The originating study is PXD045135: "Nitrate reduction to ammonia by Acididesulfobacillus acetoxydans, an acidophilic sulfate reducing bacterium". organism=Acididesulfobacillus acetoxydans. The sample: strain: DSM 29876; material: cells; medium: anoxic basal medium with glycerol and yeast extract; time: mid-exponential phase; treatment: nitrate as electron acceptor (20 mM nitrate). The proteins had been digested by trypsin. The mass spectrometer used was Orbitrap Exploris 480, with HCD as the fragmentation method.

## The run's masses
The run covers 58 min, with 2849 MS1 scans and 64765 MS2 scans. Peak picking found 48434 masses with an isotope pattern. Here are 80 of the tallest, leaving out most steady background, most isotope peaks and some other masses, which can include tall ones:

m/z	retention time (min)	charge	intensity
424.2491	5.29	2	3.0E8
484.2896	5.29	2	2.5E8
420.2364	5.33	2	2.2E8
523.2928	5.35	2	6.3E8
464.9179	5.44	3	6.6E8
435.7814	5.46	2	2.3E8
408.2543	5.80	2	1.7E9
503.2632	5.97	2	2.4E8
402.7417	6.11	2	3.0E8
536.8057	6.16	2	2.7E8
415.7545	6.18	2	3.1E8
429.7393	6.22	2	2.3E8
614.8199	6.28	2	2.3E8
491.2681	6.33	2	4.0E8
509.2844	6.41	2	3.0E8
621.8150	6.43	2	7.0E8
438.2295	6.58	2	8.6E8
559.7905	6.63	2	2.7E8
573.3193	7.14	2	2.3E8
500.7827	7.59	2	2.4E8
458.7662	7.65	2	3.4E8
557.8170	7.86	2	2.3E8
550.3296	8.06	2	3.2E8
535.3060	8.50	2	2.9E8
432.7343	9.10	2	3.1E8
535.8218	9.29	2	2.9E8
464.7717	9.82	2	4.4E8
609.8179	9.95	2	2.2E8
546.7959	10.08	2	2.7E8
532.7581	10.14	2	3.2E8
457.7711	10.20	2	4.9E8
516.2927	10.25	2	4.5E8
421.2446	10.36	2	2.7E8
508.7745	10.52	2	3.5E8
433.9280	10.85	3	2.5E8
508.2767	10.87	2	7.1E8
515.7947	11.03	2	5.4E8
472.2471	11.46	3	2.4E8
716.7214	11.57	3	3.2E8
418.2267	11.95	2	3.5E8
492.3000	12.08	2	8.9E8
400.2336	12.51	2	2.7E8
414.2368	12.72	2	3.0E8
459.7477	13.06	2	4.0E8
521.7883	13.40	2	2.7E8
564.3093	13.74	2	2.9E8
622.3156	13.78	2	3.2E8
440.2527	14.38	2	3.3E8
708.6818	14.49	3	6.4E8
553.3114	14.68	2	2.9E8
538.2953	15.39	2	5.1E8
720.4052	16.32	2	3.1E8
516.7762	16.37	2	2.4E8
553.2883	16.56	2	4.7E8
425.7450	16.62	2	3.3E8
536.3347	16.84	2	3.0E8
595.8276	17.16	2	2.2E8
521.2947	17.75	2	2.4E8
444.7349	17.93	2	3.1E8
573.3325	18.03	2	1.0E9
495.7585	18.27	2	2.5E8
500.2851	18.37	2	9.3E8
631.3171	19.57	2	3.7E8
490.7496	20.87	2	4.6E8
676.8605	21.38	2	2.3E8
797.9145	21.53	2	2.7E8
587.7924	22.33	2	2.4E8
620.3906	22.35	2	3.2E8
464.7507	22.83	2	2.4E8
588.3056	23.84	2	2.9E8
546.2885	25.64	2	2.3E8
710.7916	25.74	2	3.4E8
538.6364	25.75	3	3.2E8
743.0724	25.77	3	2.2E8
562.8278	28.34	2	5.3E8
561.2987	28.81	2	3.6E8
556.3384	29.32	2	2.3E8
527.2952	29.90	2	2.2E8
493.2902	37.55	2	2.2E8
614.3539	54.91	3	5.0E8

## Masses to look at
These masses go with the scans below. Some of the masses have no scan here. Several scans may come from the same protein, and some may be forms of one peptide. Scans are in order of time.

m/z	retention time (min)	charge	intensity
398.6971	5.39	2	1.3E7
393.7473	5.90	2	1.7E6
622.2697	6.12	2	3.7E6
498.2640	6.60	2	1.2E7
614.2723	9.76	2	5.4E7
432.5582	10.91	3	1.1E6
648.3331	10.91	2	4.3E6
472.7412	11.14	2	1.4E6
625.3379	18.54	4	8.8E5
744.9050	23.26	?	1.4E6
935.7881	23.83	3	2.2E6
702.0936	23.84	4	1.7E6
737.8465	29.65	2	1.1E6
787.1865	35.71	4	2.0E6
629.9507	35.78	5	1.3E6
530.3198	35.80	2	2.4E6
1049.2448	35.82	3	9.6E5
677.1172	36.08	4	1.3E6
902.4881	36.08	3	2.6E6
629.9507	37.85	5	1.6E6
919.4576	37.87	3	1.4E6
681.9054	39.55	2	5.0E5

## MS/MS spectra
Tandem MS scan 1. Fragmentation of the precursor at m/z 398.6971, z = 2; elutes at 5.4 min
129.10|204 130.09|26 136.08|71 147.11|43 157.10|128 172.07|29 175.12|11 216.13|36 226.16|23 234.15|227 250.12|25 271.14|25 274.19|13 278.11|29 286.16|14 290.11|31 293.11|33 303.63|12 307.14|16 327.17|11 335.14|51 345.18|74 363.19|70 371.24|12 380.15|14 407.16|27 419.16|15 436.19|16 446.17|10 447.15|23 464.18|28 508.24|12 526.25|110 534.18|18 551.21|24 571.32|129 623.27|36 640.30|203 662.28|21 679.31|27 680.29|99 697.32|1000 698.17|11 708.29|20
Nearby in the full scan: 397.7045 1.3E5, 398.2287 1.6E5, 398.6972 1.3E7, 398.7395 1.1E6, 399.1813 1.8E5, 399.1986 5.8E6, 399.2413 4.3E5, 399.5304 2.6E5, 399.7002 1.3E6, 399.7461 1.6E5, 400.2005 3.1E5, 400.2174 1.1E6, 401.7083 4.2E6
Marked peaks: y1 +K = 147.11, y2 +S = 234.15, y3 +E = 363.19, y4 +Y = 526.25, y5 +N = 640.30, y6 +G = 697.32, b2 +VG = 157.10, b3 +N = 271.14, y1-NH3 = 130.09, y2-H2O = 216.13, y3-H2O = 345.18, y4-H2O = 508.24, y5-NH3 = 623.27, y6-H2O = 679.31, y6-NH3 = 680.29, a2 = 129.10, internal GN = 172.07, internal NY-CO = 250.12, internal NY = 278.11, internal YE = 293.11, internal GNY = 335.14, internal NYE = 407.16, internal GNYE = 464.18, immonium Y = 136.08
Possible peptides:
  VGNYESK | 0.99

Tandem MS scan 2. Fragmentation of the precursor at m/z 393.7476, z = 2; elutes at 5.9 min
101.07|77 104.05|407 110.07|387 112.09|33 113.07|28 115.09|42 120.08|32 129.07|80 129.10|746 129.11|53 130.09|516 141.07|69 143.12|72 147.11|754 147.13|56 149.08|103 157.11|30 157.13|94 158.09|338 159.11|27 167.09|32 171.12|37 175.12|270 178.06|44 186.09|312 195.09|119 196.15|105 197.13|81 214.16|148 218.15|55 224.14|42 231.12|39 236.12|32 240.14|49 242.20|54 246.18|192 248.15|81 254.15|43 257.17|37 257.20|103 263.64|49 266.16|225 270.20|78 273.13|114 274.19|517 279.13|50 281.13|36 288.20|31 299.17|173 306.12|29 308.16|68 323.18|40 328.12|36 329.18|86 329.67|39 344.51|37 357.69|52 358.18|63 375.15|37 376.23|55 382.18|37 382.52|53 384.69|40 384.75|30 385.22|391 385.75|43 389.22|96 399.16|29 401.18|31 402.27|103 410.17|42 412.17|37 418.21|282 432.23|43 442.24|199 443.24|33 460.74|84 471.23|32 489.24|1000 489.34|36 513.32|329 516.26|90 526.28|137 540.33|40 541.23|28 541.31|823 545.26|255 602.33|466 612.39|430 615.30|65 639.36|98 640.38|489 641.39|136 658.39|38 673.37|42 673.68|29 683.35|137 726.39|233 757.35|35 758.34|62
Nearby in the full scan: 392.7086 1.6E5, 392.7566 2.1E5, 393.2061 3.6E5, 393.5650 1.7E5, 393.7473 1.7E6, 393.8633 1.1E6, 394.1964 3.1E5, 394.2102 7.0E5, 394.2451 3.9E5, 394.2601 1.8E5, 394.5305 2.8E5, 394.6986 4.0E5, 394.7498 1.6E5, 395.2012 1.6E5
Marked peaks: y1 +K = 147.11, y2 +V = 246.18, y4 +GV = 402.27, b2 +QK = 257.17, b3 +Q = 385.22, b4 +G = 442.24, b5 +V = 541.31, b6 +V = 640.38, y1-H2O = 129.10, y1-NH3 = 130.09, b2-NH3 = 240.14, a1 = 101.07, a5 = 513.32, a6 = 612.39
Possible peptides:
  QKQGVVK | 0.80

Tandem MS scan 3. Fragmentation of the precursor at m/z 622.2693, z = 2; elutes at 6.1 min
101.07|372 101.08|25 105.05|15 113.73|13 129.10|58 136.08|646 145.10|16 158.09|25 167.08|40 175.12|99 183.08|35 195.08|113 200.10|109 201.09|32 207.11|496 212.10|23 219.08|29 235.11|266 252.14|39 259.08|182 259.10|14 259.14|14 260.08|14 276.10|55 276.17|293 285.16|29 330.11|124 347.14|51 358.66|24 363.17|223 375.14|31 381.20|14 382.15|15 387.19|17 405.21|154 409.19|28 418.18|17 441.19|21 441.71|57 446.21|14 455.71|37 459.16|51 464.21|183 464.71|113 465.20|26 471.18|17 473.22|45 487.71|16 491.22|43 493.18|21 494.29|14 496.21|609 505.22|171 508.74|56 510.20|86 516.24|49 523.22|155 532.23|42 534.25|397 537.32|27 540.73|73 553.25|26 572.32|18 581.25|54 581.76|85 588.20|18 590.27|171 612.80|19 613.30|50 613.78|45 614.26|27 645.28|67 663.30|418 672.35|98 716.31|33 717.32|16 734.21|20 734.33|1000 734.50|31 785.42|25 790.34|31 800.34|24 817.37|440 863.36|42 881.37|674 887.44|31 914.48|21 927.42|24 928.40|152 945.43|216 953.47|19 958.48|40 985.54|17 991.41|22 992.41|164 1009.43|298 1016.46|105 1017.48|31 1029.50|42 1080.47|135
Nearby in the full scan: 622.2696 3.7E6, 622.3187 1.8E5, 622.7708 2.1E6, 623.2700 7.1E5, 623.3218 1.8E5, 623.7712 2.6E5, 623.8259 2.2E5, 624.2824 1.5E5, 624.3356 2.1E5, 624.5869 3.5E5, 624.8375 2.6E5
Marked peaks: y1 +R = 175.12, y2 +T = 276.17, y3 +E = 405.21, y4 +E = 534.25, y5 +E = 663.30, y6 +A = 734.33, y7 +M[Oxidation] = 881.37, y7++ = 441.19, y8 +Q = 1009.43, y8++ = 505.22, y9 +A = 1080.47, y9++ = 540.73, b2 +YA = 235.11, b3 +Q = 363.17, b4 +M[Oxidation] = 510.20, y1-NH3 = 158.09, y2-NH3 = 259.14, y4-H2O = 516.24, y5-H2O = 645.28, y6-H2O++ = 358.66, y7-CH4SO = 817.37, y7-H2O = 863.36, y7-CH4SO++ = 409.19, y8-CH4SO = 945.43, y8-H2O = 991.41, y8-NH3 = 992.41, y8-CH4SO++ = 473.22, y8-H2O++ = 496.21, y9-CH4SO = 1016.46, y9-CH4SO++ = 508.74, b4-CH4SO = 446.21, b4-NH3 = 493.18, a2 = 207.11, precursor-CH4SO++ = 590.27, internal AE-H2O = 183.08, internal AQ = 200.10, internal AE = 201.09, internal M[Oxidation]A = 219.08, internal QM[Oxidation] = 276.10, internal AQM[Oxidation] = 347.14, internal AQM[Oxidation]A = 418.18, immonium Q = 101.07, immonium Y = 136.08
Possible peptides:
  YAQM[Oxidation]AEEETR | 0.99

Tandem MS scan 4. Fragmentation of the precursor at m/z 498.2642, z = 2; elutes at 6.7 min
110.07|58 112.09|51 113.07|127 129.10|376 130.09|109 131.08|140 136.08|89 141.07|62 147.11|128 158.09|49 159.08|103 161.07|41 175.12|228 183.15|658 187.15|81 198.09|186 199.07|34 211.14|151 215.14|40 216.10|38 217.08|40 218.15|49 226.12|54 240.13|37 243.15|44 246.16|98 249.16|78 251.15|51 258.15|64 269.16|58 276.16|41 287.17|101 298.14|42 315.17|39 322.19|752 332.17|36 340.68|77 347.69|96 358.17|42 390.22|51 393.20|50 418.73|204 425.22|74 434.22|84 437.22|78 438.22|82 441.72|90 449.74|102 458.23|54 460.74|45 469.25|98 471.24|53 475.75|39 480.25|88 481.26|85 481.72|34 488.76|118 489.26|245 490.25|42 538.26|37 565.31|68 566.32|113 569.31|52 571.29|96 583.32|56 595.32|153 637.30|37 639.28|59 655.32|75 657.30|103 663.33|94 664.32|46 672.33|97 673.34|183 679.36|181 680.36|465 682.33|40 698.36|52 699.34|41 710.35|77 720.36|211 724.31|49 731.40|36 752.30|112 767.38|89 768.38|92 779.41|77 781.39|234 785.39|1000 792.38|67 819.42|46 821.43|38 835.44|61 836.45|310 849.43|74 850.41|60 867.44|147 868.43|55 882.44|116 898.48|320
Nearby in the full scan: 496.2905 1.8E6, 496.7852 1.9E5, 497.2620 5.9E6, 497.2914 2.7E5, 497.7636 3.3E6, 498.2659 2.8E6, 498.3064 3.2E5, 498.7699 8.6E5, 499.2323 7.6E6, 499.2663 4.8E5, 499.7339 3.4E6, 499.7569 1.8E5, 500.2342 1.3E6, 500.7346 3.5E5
Marked peaks: y1 +K = 147.11, y2 +E = 276.16, y4 +YR = 595.32, y5 +D = 710.35, y6 +A = 781.39, y7 +T = 882.44, y7++ = 441.72, b2 +LT = 215.14, b6 = 720.36, y1-H2O = 129.10, y1-NH3 = 130.09, y2-H2O = 258.15, a2 = 187.15, precursor-H2O++ = 489.26, immonium R-NH3 = 112.09, immonium Y = 136.08
Possible peptides:
  LTADYREK | 0.90

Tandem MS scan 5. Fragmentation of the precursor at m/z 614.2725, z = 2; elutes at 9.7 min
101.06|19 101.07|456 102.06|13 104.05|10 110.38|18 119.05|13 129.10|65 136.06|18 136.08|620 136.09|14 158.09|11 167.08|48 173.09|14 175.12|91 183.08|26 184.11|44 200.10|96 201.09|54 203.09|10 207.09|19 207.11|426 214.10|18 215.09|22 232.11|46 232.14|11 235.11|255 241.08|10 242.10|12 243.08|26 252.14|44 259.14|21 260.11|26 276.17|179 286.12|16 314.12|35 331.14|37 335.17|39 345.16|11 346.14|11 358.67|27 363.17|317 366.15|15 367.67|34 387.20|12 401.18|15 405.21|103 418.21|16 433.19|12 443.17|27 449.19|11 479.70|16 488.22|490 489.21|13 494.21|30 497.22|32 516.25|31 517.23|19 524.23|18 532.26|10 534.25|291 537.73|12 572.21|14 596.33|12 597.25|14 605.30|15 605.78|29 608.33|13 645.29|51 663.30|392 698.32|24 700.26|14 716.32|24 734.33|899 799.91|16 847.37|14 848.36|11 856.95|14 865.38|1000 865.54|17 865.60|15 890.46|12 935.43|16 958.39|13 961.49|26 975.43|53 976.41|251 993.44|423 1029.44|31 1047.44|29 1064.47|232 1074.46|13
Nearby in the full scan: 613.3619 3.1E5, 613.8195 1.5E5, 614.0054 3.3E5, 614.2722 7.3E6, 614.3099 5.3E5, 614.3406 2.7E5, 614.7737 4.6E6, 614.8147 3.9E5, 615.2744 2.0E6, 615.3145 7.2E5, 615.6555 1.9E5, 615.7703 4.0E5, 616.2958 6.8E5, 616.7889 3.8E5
Compared with scan 3, this peptide measures about 15.99 Da lighter. Recurring here: that scan's b2, b3, y1, y2, y3, y4, y5 and y6. Moved by the same mass, divided by the ion's charge: that scan's b4 to 494.21, y7 to 865.38, y7++ to 433.19, y8 to 993.44, y8++ to 497.22.
Marked peaks: y1 +R = 175.12, y2 +T = 276.17, y3 +E = 405.21, y4 +E = 534.25, y5 +E = 663.30, y6 +A = 734.33, y6++ = 367.67, y7 +M = 865.38, y7++ = 433.19, y8 +Q = 993.44, y8++ = 497.22, y9 +A = 1064.47, b2 +YA = 235.11, b3 +Q = 363.17, b4 +M = 494.21, y1-NH3 = 158.09, y2-NH3 = 259.14, y3-H2O = 387.20, y4-H2O = 516.25, y4-NH3 = 517.23, y5-H2O = 645.29, y6-H2O = 716.32, y6-H2O++ = 358.67, y7-H2O = 847.37, y7-NH3 = 848.36, y8-H2O = 975.43, y8-NH3 = 976.41, y8-H2O++ = 488.22, y9-NH3 = 1047.44, y9-NH3++ = 524.23, b3-H2O = 345.16, b3-NH3 = 346.14, a2 = 207.11, a3 = 335.17, internal AE-CO = 173.09, internal AE-H2O = 183.08, internal AQ = 200.10, internal AE = 201.09, internal MA = 203.09, internal QM-CO = 232.11, internal QM = 260.11, internal AQM = 331.14, immonium Q = 101.07, immonium E = 102.06, immonium M = 104.05, immonium Y = 136.08
Possible peptides:
  YAQMAEEETR | 0.99

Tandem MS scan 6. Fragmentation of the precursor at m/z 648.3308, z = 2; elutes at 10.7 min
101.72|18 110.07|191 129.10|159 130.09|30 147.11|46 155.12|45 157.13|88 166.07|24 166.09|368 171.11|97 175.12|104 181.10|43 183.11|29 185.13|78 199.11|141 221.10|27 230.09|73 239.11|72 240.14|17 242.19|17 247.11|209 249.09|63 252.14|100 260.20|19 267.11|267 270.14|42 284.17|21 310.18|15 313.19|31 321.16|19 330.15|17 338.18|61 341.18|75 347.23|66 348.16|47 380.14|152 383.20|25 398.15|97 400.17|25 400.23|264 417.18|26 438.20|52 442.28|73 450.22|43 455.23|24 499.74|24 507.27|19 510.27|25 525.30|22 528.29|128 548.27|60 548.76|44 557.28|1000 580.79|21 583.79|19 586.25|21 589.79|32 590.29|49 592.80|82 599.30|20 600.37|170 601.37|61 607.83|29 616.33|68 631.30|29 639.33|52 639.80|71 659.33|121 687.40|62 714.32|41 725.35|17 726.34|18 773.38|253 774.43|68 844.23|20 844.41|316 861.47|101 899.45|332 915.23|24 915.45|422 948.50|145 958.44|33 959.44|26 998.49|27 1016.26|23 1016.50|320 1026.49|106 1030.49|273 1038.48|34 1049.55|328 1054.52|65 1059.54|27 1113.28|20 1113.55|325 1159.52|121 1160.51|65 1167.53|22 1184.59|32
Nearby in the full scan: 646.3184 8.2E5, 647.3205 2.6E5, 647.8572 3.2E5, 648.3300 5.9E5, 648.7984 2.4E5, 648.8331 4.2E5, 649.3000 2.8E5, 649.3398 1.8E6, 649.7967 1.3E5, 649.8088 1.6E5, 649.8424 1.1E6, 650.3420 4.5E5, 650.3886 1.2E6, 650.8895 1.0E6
Marked peaks: y1 +K = 147.11, y2 +L = 260.20, y3 +S = 347.23, y6 +PGV = 600.37, y7 +S = 687.40, y8 +S = 774.43, y9 +S = 861.47, y10 +S = 948.50, y11 +T = 1049.55, b2 +VM[Oxidation] = 247.11, b3 +T = 348.16, y1-H2O = 129.10, y1-NH3 = 130.09, y2-H2O = 242.19, y12-H2O++ = 589.79, y12-NH3++ = 590.29, b2-CH4SO = 183.11, b3-H2O = 330.15, b4-H2O = 417.18, precursor-CH4SO++ = 616.33, precursor-H2O++ = 639.33
Possible peptides:
  VM[Oxidation]TSSSSPGVSLK | 0.99

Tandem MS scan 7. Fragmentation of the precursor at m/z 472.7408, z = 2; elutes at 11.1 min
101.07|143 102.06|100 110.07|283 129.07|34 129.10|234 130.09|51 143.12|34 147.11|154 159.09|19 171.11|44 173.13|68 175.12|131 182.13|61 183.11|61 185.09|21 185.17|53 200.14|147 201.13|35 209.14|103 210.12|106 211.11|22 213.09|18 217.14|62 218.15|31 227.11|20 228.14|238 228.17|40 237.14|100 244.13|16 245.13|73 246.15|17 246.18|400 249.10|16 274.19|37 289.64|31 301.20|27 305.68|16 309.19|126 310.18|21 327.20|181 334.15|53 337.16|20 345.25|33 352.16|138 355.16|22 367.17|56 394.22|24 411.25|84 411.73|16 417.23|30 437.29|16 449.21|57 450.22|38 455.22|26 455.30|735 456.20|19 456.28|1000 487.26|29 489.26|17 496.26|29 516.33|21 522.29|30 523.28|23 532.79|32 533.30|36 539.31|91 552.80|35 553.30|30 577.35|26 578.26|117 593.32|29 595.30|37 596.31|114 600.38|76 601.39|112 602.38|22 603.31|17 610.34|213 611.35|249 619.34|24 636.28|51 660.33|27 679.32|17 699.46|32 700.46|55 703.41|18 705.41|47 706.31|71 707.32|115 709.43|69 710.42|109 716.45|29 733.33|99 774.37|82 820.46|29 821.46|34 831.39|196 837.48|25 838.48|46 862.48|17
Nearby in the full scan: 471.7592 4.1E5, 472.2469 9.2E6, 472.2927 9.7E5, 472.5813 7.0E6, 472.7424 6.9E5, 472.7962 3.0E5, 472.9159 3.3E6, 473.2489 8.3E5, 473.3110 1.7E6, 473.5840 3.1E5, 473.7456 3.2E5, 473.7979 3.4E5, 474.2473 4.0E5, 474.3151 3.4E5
Marked peaks: y1 +R = 175.12, y3 +QN = 417.23, y4 +W = 603.31, y5 +G = 660.33, y7 +GG = 774.37, y8 +G = 831.39, b2 +LG = 171.11, b3 +G = 228.14, b3-H2O = 210.12, a2 = 143.12, a3 = 200.14, immonium Q = 101.07, immonium W = 159.09
Possible peptides:
  LGGGGWQNR | 0.90
Probably co-isolated: HVDPEQVAQHVR [z=3] - b2 = 237.14, y2 = 274.19, b3 = 352.16, y3 = 411.25, y4 = 539.31, b5 = 578.26, y5 = 610.34, y7 = 837.48

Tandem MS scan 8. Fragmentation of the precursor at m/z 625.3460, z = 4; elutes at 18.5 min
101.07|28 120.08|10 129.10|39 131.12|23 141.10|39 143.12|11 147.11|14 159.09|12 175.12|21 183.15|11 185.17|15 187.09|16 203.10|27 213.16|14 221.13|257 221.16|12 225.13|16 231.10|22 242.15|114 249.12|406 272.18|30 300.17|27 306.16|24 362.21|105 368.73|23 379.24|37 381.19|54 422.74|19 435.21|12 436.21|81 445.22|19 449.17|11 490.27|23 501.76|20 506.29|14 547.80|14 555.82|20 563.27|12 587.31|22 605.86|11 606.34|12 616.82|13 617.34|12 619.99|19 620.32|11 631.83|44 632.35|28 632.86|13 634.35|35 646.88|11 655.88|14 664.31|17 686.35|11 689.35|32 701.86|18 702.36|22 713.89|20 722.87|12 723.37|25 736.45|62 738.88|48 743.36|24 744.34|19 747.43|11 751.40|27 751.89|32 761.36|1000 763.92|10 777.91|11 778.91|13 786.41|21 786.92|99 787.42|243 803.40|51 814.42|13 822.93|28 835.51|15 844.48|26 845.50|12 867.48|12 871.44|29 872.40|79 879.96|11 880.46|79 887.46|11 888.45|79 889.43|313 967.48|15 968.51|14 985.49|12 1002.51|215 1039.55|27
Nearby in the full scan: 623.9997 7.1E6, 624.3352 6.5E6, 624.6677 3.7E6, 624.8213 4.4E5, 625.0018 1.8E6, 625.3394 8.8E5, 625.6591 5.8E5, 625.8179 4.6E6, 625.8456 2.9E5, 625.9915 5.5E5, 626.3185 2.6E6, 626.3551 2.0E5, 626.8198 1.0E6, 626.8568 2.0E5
Marked peaks: y1 +K = 147.11, y6 = 634.35, y7 +L = 747.43, y8 +P = 844.48, y8++ = 422.74, b2 +VL = 213.16, b9++ = 506.29, b10++ +V = 555.82, b12++ +VT = 655.88, y1-H2O = 129.10, b12-H2O++ = 646.88, a2 = 185.17, immonium Q = 101.07
Possible peptides:
  VLKGNRDEVVVTTDQPLGVTTEK | 0.90
Probably co-isolated: TFIQPTQEMR [z=2] - y1 = 175.12, b2 = 249.12, y2 = 306.16, b3 = 362.21, y3 = 435.21, b4 = 490.27, y5 = 664.31, y6 = 761.36, y7 = 889.43, y8 = 1002.51

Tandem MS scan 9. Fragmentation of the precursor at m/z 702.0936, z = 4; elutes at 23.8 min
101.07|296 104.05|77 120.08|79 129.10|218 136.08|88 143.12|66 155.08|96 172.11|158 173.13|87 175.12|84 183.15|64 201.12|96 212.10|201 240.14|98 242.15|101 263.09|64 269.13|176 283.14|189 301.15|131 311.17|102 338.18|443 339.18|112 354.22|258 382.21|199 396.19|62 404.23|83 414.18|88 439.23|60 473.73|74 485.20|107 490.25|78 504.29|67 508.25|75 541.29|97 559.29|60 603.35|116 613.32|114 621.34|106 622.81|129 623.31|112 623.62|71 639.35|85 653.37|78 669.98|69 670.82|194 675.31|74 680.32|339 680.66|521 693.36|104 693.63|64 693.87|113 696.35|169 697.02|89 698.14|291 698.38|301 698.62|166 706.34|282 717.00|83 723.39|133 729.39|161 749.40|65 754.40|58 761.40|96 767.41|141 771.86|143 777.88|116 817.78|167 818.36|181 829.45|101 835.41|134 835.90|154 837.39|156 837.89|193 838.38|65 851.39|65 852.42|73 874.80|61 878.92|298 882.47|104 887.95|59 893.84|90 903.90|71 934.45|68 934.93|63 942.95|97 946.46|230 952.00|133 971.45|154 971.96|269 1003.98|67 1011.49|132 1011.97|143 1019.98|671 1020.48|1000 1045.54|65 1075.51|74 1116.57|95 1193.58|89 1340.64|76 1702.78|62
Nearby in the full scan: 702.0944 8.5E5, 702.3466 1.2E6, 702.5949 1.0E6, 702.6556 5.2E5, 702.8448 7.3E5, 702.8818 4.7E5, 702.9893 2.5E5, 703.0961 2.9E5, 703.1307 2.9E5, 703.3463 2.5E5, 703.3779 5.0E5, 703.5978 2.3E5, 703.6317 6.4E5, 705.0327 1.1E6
Marked peaks: y1 +R = 175.12, y2 +Y = 338.18, y8 = 818.36, y9 +K = 946.46, y9++ = 473.73, y10 +V = 1045.54, y11 +A = 1116.57, y12++ +Q = 622.81, y13++ +F = 696.35, y14++ +Y = 777.88, y15++ +D = 835.41, y16++ +S = 878.92, y17++ +Q = 942.95, y18++ +G = 971.45, y19++ +P = 1019.98, y19+++ = 680.32, b3 +GGP = 212.10, b4 +G = 269.13, b5 +L = 382.21, b6 +G = 439.23, b8 +SI = 639.35, b9 +Q = 767.41, y17-NH3++ = 934.45, y20-NH3++ = 1075.51, b7-H2O = 508.25, b8-H2O = 621.34, b9-H2O = 749.40, a5 = 354.22, internal QPG = 283.14, internal PGQSD = 485.20, immonium Q = 101.07, immonium F = 120.08, immonium Y = 136.08, y19+++ M+1 = 680.66, y18++ M+1 = 971.96, y19++ M+1 = 1020.48
Possible peptides:
  GGPGLGSIQPGQSDYFQAVKGGGHGDYR | 0.99

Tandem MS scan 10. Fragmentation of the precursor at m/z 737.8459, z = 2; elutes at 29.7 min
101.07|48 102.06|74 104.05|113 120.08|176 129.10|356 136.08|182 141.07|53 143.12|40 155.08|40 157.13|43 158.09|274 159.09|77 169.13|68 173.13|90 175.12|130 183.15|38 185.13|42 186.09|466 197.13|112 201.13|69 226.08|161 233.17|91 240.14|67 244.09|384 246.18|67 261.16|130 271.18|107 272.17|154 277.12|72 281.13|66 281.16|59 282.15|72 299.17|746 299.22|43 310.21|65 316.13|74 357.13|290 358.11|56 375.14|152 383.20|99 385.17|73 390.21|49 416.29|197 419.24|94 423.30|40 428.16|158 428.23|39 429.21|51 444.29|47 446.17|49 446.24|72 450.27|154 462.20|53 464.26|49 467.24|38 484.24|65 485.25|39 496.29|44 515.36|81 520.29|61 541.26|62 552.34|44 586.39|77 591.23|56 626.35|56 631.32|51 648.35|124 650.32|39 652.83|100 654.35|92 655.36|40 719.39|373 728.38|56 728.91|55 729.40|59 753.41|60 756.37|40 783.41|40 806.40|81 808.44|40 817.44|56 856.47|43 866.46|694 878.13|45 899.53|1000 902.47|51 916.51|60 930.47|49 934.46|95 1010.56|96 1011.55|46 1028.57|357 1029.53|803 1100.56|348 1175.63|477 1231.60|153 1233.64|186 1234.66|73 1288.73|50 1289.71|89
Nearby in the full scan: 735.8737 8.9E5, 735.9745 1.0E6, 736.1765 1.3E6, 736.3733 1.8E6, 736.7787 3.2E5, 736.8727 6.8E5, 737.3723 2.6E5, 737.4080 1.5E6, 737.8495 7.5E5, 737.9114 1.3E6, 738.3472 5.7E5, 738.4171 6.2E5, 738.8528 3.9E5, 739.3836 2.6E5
Marked peaks: y1 +R = 175.12, y2 +P = 272.17, y3 +F = 419.24, y4 +T = 520.29, y5 +Q = 648.35, y6 +A = 719.39, y7 +F = 866.46, y8 +Y = 1029.53, y9 +A = 1100.56, y10 +M = 1231.60, b2 +EN = 244.09, b3 +M = 375.14, b4 +A = 446.17, y1-NH3 = 158.09, y5-NH3 = 631.32, b2-H2O = 226.08, b3-H2O = 357.13, b3-NH3 = 358.11, b4-H2O = 428.16, b5-H2O = 591.23, a1 = 102.06, immonium Q = 101.07, immonium M = 104.05, immonium F = 120.08, immonium Y = 136.08
Possible peptides:
  ENMAYFAQTFPR | 0.99
Probably co-isolated: NALFEPSEAVGIVK [z=2] - b2 = 186.09, y2 = 246.18, b3 = 299.17, y4 = 416.29, b4 = 446.24, y5 = 515.36, y6 = 586.39, y9 = 899.53, y10 = 1028.57, y11 = 1175.63, y12 = 1288.73

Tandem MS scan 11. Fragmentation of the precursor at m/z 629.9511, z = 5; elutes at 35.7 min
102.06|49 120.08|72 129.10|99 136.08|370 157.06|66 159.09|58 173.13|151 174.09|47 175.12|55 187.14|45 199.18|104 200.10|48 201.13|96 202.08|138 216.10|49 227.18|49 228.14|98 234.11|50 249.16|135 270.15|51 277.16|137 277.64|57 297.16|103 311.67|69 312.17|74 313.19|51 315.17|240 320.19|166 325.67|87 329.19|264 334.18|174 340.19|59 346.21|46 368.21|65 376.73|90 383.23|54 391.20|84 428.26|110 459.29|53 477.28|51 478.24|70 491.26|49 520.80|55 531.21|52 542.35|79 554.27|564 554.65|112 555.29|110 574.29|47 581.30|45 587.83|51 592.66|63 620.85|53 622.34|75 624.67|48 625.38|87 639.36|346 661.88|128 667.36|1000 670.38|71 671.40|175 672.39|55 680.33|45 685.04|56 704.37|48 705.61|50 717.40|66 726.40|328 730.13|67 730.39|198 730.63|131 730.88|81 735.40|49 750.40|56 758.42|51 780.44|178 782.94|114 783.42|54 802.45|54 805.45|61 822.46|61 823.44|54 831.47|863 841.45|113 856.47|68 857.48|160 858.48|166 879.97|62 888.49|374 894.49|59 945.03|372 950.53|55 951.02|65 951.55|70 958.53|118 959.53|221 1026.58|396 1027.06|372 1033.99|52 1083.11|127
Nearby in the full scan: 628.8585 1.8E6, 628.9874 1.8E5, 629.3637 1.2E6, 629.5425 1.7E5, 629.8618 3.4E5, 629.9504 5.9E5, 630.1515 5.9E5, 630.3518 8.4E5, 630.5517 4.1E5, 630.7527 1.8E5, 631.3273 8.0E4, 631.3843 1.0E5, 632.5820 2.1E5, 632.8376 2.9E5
Marked peaks: y3 +QAK = 346.21, y4 +L = 459.29, y11++ = 661.88, y12++ +E = 726.40, y13++ +L = 782.94, y14++ +P = 831.47, y14+++ = 554.65, y15++ +N = 888.49, y15+++ = 592.66, y16++ +L = 945.03, y17++ +Y = 1026.58, y18++ +L = 1083.11, b5 = 554.27, b5++ = 277.64, b6 +I = 667.36, b6++ = 334.18, b7 +I = 780.44, b8 +N = 894.49, b9++ +S = 491.26, y1-H2O = 129.10, y2-NH3 = 201.13, y12-H2O++ = 717.40, y14-H2O++ = 822.46, y15-NH3++ = 879.97, b6-NH3++ = 325.67, a6 = 639.36, internal NS-CO = 174.09, internal II-CO = 199.18, internal QA = 200.10, internal NS = 202.08, internal II = 227.18, internal NI = 228.14, internal LY-CO = 249.16, internal LY = 277.16, internal INS-H2O = 297.16, internal INS = 315.17, internal PLE = 340.19, internal YLN = 391.20, internal NSLY = 478.24, immonium E = 102.06, immonium Y = 136.08
Possible peptides:
  GREPNIINSLYLNPLELEEHNLKLQAK | 0.99

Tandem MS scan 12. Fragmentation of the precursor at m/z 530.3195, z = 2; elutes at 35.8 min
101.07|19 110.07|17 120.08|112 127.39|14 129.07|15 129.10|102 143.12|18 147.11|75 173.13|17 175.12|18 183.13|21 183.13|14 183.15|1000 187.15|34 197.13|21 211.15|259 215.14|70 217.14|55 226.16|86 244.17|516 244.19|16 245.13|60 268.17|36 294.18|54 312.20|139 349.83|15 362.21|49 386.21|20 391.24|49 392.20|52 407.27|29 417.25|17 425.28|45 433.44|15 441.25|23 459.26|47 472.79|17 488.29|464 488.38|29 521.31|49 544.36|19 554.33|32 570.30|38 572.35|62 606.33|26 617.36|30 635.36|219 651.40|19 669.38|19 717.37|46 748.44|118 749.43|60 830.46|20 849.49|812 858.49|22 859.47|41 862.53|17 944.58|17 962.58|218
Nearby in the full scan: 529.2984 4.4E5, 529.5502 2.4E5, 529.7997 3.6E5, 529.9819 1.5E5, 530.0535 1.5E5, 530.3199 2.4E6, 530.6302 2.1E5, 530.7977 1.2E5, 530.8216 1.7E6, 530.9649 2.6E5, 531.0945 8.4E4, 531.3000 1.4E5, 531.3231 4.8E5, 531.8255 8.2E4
Marked peaks: y1 +K = 147.11, y2 +P = 244.17, y3 +F = 391.24, y4 +P = 488.29, y5 +F = 635.36, y6 +L = 748.44, y7 +T = 849.49, y8 +I = 962.58, b2 +PI = 211.15, b3 +T = 312.20, b4 +L = 425.28, b5 +F = 572.35, y1-H2O = 129.10, y2-H2O = 226.16, b3-H2O = 294.18, b4-H2O = 407.27, b5-H2O = 554.33, a2 = 183.15, precursor-H2O++ = 521.31, internal IT-CO = 187.15, internal IT-H2O = 197.13, internal IT = 215.14, internal FP-CO = 217.14, internal FP = 245.13, internal TLF = 362.21, internal FPF = 392.20, internal TLFP = 459.26, immonium F = 120.08
Possible peptides:
  PITLFPFPK | 0.99

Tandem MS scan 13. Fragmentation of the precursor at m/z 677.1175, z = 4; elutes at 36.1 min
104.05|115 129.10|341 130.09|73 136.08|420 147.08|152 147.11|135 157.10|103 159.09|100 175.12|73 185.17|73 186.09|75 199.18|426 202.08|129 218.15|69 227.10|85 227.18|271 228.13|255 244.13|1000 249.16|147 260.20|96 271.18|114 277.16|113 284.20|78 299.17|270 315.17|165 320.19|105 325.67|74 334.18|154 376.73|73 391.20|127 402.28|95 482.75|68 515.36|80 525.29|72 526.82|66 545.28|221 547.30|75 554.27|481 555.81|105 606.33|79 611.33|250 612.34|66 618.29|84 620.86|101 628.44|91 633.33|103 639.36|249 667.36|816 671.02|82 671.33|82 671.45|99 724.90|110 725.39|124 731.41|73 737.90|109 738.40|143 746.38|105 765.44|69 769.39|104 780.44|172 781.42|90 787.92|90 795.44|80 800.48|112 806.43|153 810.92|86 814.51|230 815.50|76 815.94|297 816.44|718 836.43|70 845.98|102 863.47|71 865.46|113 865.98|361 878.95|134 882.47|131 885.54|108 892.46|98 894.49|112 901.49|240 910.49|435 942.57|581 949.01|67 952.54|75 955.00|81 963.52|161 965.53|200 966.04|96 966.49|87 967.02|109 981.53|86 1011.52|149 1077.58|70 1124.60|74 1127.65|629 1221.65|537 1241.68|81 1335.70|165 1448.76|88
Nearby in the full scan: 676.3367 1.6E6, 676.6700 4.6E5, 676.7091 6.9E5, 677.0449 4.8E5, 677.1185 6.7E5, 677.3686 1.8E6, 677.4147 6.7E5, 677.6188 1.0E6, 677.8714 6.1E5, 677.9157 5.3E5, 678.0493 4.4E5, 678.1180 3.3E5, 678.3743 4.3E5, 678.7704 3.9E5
Against scan 11, the neutral mass is about 440.28 Da lighter. The peaks in common include that scan's b5, b6, b6++, b7 and b8. Shifted by that mass, divided by the ion's charge: scan 11's y14++ to 611.33 (y10++ here), y16++ to 724.90 (y12++ here), y17++ to 806.43 (y13++ here).
Marked peaks: y1 +K = 147.11, y2 +L = 260.20, y6 = 769.39, y7 +L = 882.47, y8 +E = 1011.52, y9 +L = 1124.60, y10 +P = 1221.65, y10++ = 611.33, y11 +N = 1335.70, y12 +L = 1448.76, y12++ = 724.90, y13++ +Y = 806.43, y16++ +NSL = 963.52, b5 = 554.27, b6 +I = 667.36, b6++ = 334.18, b7 +I = 780.44, b8 +N = 894.49, b9 +S = 981.53, y1-H2O = 129.10, y1-NH3 = 130.09, y7-NH3 = 865.46, y16-NH3++ = 955.00, b6-NH3++ = 325.67, b9-NH3++ = 482.75, b10-NH3 = 1077.58, internal INS = 315.17, immonium Y = 136.08, y12++ M+1 = 725.39
Possible peptides:
  GREPNIINSLYLNPLELEEHNLK | 0.99
Probably co-isolated: LLGQGAGEILAALK [z=2] - b2 = 227.18, b3 = 284.20, y4 = 402.28, y5 = 515.36, y6 = 628.44, y8 = 814.51, y9 = 885.54, y10 = 942.57, y12 = 1127.65

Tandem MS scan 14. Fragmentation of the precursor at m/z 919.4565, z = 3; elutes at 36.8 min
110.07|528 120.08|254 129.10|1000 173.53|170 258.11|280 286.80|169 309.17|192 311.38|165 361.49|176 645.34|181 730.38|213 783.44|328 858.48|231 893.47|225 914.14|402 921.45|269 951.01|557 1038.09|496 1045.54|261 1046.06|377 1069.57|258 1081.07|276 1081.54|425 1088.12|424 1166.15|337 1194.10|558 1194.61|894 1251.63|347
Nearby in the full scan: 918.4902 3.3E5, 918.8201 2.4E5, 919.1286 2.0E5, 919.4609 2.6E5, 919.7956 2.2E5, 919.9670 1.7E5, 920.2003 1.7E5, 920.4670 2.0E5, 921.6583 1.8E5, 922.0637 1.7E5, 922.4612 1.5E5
Marked peaks: no ion series assigned
Possible peptides: no peptide assigned

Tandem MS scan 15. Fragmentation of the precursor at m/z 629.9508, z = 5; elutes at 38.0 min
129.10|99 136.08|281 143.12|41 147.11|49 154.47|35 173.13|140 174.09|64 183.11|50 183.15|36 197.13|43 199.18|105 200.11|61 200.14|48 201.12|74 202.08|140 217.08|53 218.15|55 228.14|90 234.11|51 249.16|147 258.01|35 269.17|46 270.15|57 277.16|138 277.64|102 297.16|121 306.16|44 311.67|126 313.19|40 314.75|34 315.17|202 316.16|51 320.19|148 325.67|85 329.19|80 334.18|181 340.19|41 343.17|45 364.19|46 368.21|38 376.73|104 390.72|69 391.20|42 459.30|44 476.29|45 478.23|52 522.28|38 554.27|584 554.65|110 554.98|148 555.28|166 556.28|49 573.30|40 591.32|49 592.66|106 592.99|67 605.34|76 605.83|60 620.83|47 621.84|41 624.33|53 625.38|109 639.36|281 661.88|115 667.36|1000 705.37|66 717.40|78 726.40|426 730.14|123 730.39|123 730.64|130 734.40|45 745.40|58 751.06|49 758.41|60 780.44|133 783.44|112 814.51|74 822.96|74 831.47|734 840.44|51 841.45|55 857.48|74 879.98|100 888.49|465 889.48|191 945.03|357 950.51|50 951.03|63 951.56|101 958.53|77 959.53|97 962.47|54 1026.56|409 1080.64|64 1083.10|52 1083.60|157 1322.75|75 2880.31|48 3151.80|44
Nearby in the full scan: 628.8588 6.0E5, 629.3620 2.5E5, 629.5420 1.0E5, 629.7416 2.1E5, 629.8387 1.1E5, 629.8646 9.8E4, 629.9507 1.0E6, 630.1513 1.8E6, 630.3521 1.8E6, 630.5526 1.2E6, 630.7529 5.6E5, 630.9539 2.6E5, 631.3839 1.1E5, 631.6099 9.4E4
The same precursor as scan 11, but 2 min later. The peaks in common include that scan's y12++, y14++, y14+++, y15++, y15+++, y16++, y17++ and y18++.
Marked peaks: y1 +K = 147.11, y2 +A = 218.15, y4 +LQ = 459.30, y7 +NLK = 814.51, y8++ +H = 476.29, y9 +E = 1080.64, y10++ +E = 605.34, y11 +L = 1322.75, y11++ = 661.88, y12++ +E = 726.40, y14++ +PL = 831.47, y14+++ = 554.65, y15++ +N = 888.49, y15+++ = 592.66, y16++ +L = 945.03, y17++ +Y = 1026.56, y18++ +L = 1083.10, b5 = 554.27, b5++ = 277.64, b6 +I = 667.36, b6++ = 334.18, b7 +I = 780.44, b7++ = 390.72, y1-H2O = 129.10, y2-H2O = 200.14, y2-NH3 = 201.12, y12-H2O++ = 717.40, y14-NH3++ = 822.96, y15-NH3++ = 879.98, b6-NH3++ = 325.67, b11-NH3++ = 620.83, b13-NH3++ = 734.40, a6 = 639.36, internal NS-CO = 174.09, internal QA = 200.11, internal NS = 202.08, internal NI = 228.14, internal LY-CO = 249.16, internal LY = 277.16, internal INS-H2O = 297.16, internal LQA = 313.19, internal INS = 315.17, internal PLE = 340.19, internal YLN = 391.20, internal NSLY = 478.23, immonium Y = 136.08, y14+++ M+1 = 554.98
Possible peptides:
  GREPNIINSLYLNPLELEEHNLKLQAK | 0.99

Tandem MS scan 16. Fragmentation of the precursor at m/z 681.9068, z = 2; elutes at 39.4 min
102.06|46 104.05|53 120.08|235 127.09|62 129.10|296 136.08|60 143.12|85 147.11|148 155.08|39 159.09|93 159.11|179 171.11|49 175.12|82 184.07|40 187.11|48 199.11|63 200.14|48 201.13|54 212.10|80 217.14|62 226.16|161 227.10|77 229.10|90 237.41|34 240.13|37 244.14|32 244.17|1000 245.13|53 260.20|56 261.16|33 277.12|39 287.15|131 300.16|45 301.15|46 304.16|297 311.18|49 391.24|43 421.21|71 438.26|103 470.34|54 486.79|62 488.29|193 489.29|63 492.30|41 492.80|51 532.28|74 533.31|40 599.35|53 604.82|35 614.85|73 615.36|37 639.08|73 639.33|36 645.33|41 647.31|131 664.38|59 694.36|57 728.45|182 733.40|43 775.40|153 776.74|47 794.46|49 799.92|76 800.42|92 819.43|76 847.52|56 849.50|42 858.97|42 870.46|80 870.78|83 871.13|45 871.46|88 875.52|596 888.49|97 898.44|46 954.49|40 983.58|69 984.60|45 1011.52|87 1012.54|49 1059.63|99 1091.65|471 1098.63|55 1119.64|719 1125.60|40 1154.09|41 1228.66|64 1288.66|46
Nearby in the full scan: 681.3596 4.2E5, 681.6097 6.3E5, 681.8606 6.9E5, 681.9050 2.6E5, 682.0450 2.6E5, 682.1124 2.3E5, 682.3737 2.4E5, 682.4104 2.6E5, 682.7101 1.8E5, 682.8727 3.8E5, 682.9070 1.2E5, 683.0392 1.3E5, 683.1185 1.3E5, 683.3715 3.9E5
Compared with scan 12, this peptide measures about 303.17 Da heavier. The peaks in common include scan 12's y1, y2, y3, y4 and y7. Shifted by that mass: scan 12's b4 to 728.45 (b6 here), b5 to 875.52 (b7 here).
Marked peaks: y1 +K = 147.11, y2 +P = 244.17, y3 +F = 391.24, y4 +P = 488.29, y7 +TLF = 849.50, y9 +PI = 1059.63, b6 = 728.45, b7 +F = 875.52, b7++ = 438.26, b8++ +P = 486.79, b9 +F = 1119.64, y1-H2O = 129.10, y2-H2O = 226.16, b2-NH3 = 287.15, a7 = 847.52, a9 = 1091.65, immonium F = 120.08
Possible peptides:
  FRPITLFPFPK | 0.99

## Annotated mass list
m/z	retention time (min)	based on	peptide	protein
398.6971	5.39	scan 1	VGNYESK	Prokaryotic membrane lipoprotein lipid attachment site profile (A0A8S0X0P2)
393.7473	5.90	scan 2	QKQGVVK (uncertain)	serine-type D-Ala-D-Ala carboxypeptidase (A0A8S0XY66), if the peptide is right
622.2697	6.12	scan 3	YAQM[Oxidation]AEEETR	Ketoisovalerate oxidoreductase subunit VorB (A0A8S0W3Y4)
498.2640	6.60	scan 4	LTADYREK	NTF2-like domain protein (A0A8S0VXC6)
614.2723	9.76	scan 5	YAQMAEEETR	Ketoisovalerate oxidoreductase subunit VorB (A0A8S0W3Y4)
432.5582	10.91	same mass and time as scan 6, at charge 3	VM[Oxidation]TSSSSPGVSLK	Ketoisovalerate oxidoreductase subunit VorB (A0A8S0W3Y4)
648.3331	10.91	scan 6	VM[Oxidation]TSSSSPGVSLK	Ketoisovalerate oxidoreductase subunit VorB (A0A8S0W3Y4)
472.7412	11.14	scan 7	LGGGGWQNR	NTF2-like domain protein (A0A8S0VXC6)
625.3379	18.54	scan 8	VLKGNRDEVVVTTDQPLGVTTEK	serine-type D-Ala-D-Ala carboxypeptidase (A0A8S0XY66)
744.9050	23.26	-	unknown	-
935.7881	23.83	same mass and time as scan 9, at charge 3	GGPGLGSIQPGQSDYFQAVKGGGHGDYR	Ketoisovalerate oxidoreductase subunit VorB (A0A8S0W3Y4)
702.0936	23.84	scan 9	GGPGLGSIQPGQSDYFQAVKGGGHGDYR	Ketoisovalerate oxidoreductase subunit VorB (A0A8S0W3Y4)
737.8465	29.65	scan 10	ENMAYFAQTFPR	NTF2-like domain protein (A0A8S0VXC6)
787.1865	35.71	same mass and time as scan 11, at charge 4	GREPNIINSLYLNPLELEEHNLKLQAK	Ketoisovalerate oxidoreductase subunit VorB (A0A8S0W3Y4)
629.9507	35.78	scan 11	GREPNIINSLYLNPLELEEHNLKLQAK	Ketoisovalerate oxidoreductase subunit VorB (A0A8S0W3Y4)
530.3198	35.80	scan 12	PITLFPFPK	Ketoisovalerate oxidoreductase subunit VorB (A0A8S0W3Y4)
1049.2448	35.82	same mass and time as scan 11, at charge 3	GREPNIINSLYLNPLELEEHNLKLQAK	Ketoisovalerate oxidoreductase subunit VorB (A0A8S0W3Y4)
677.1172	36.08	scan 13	GREPNIINSLYLNPLELEEHNLK	Ketoisovalerate oxidoreductase subunit VorB (A0A8S0W3Y4)
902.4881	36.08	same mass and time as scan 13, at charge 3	GREPNIINSLYLNPLELEEHNLK	Ketoisovalerate oxidoreductase subunit VorB (A0A8S0W3Y4)
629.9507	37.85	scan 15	GREPNIINSLYLNPLELEEHNLKLQAK	Ketoisovalerate oxidoreductase subunit VorB (A0A8S0W3Y4)
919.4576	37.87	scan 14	unknown	-
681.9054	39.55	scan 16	FRPITLFPFPK	Ketoisovalerate oxidoreductase subunit VorB (A0A8S0W3Y4)

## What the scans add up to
- Scans 3, 5, 6, 9, 11, 12, 13, 15 and 16: 7 peptides of Ketoisovalerate oxidoreductase subunit VorB (DEACI_2534, A0A8S0W3Y4). These scans cover residues 73-85, 107-134, 202-238 and 278-288 of its 356 residues.
- Scans 4, 7 and 10: 3 peptides of NTF2-like domain protein (DEACI_2452, A0A8S0VXC6). These scans cover residues 106-114, 168-179 and 216-223 of its 325 residues.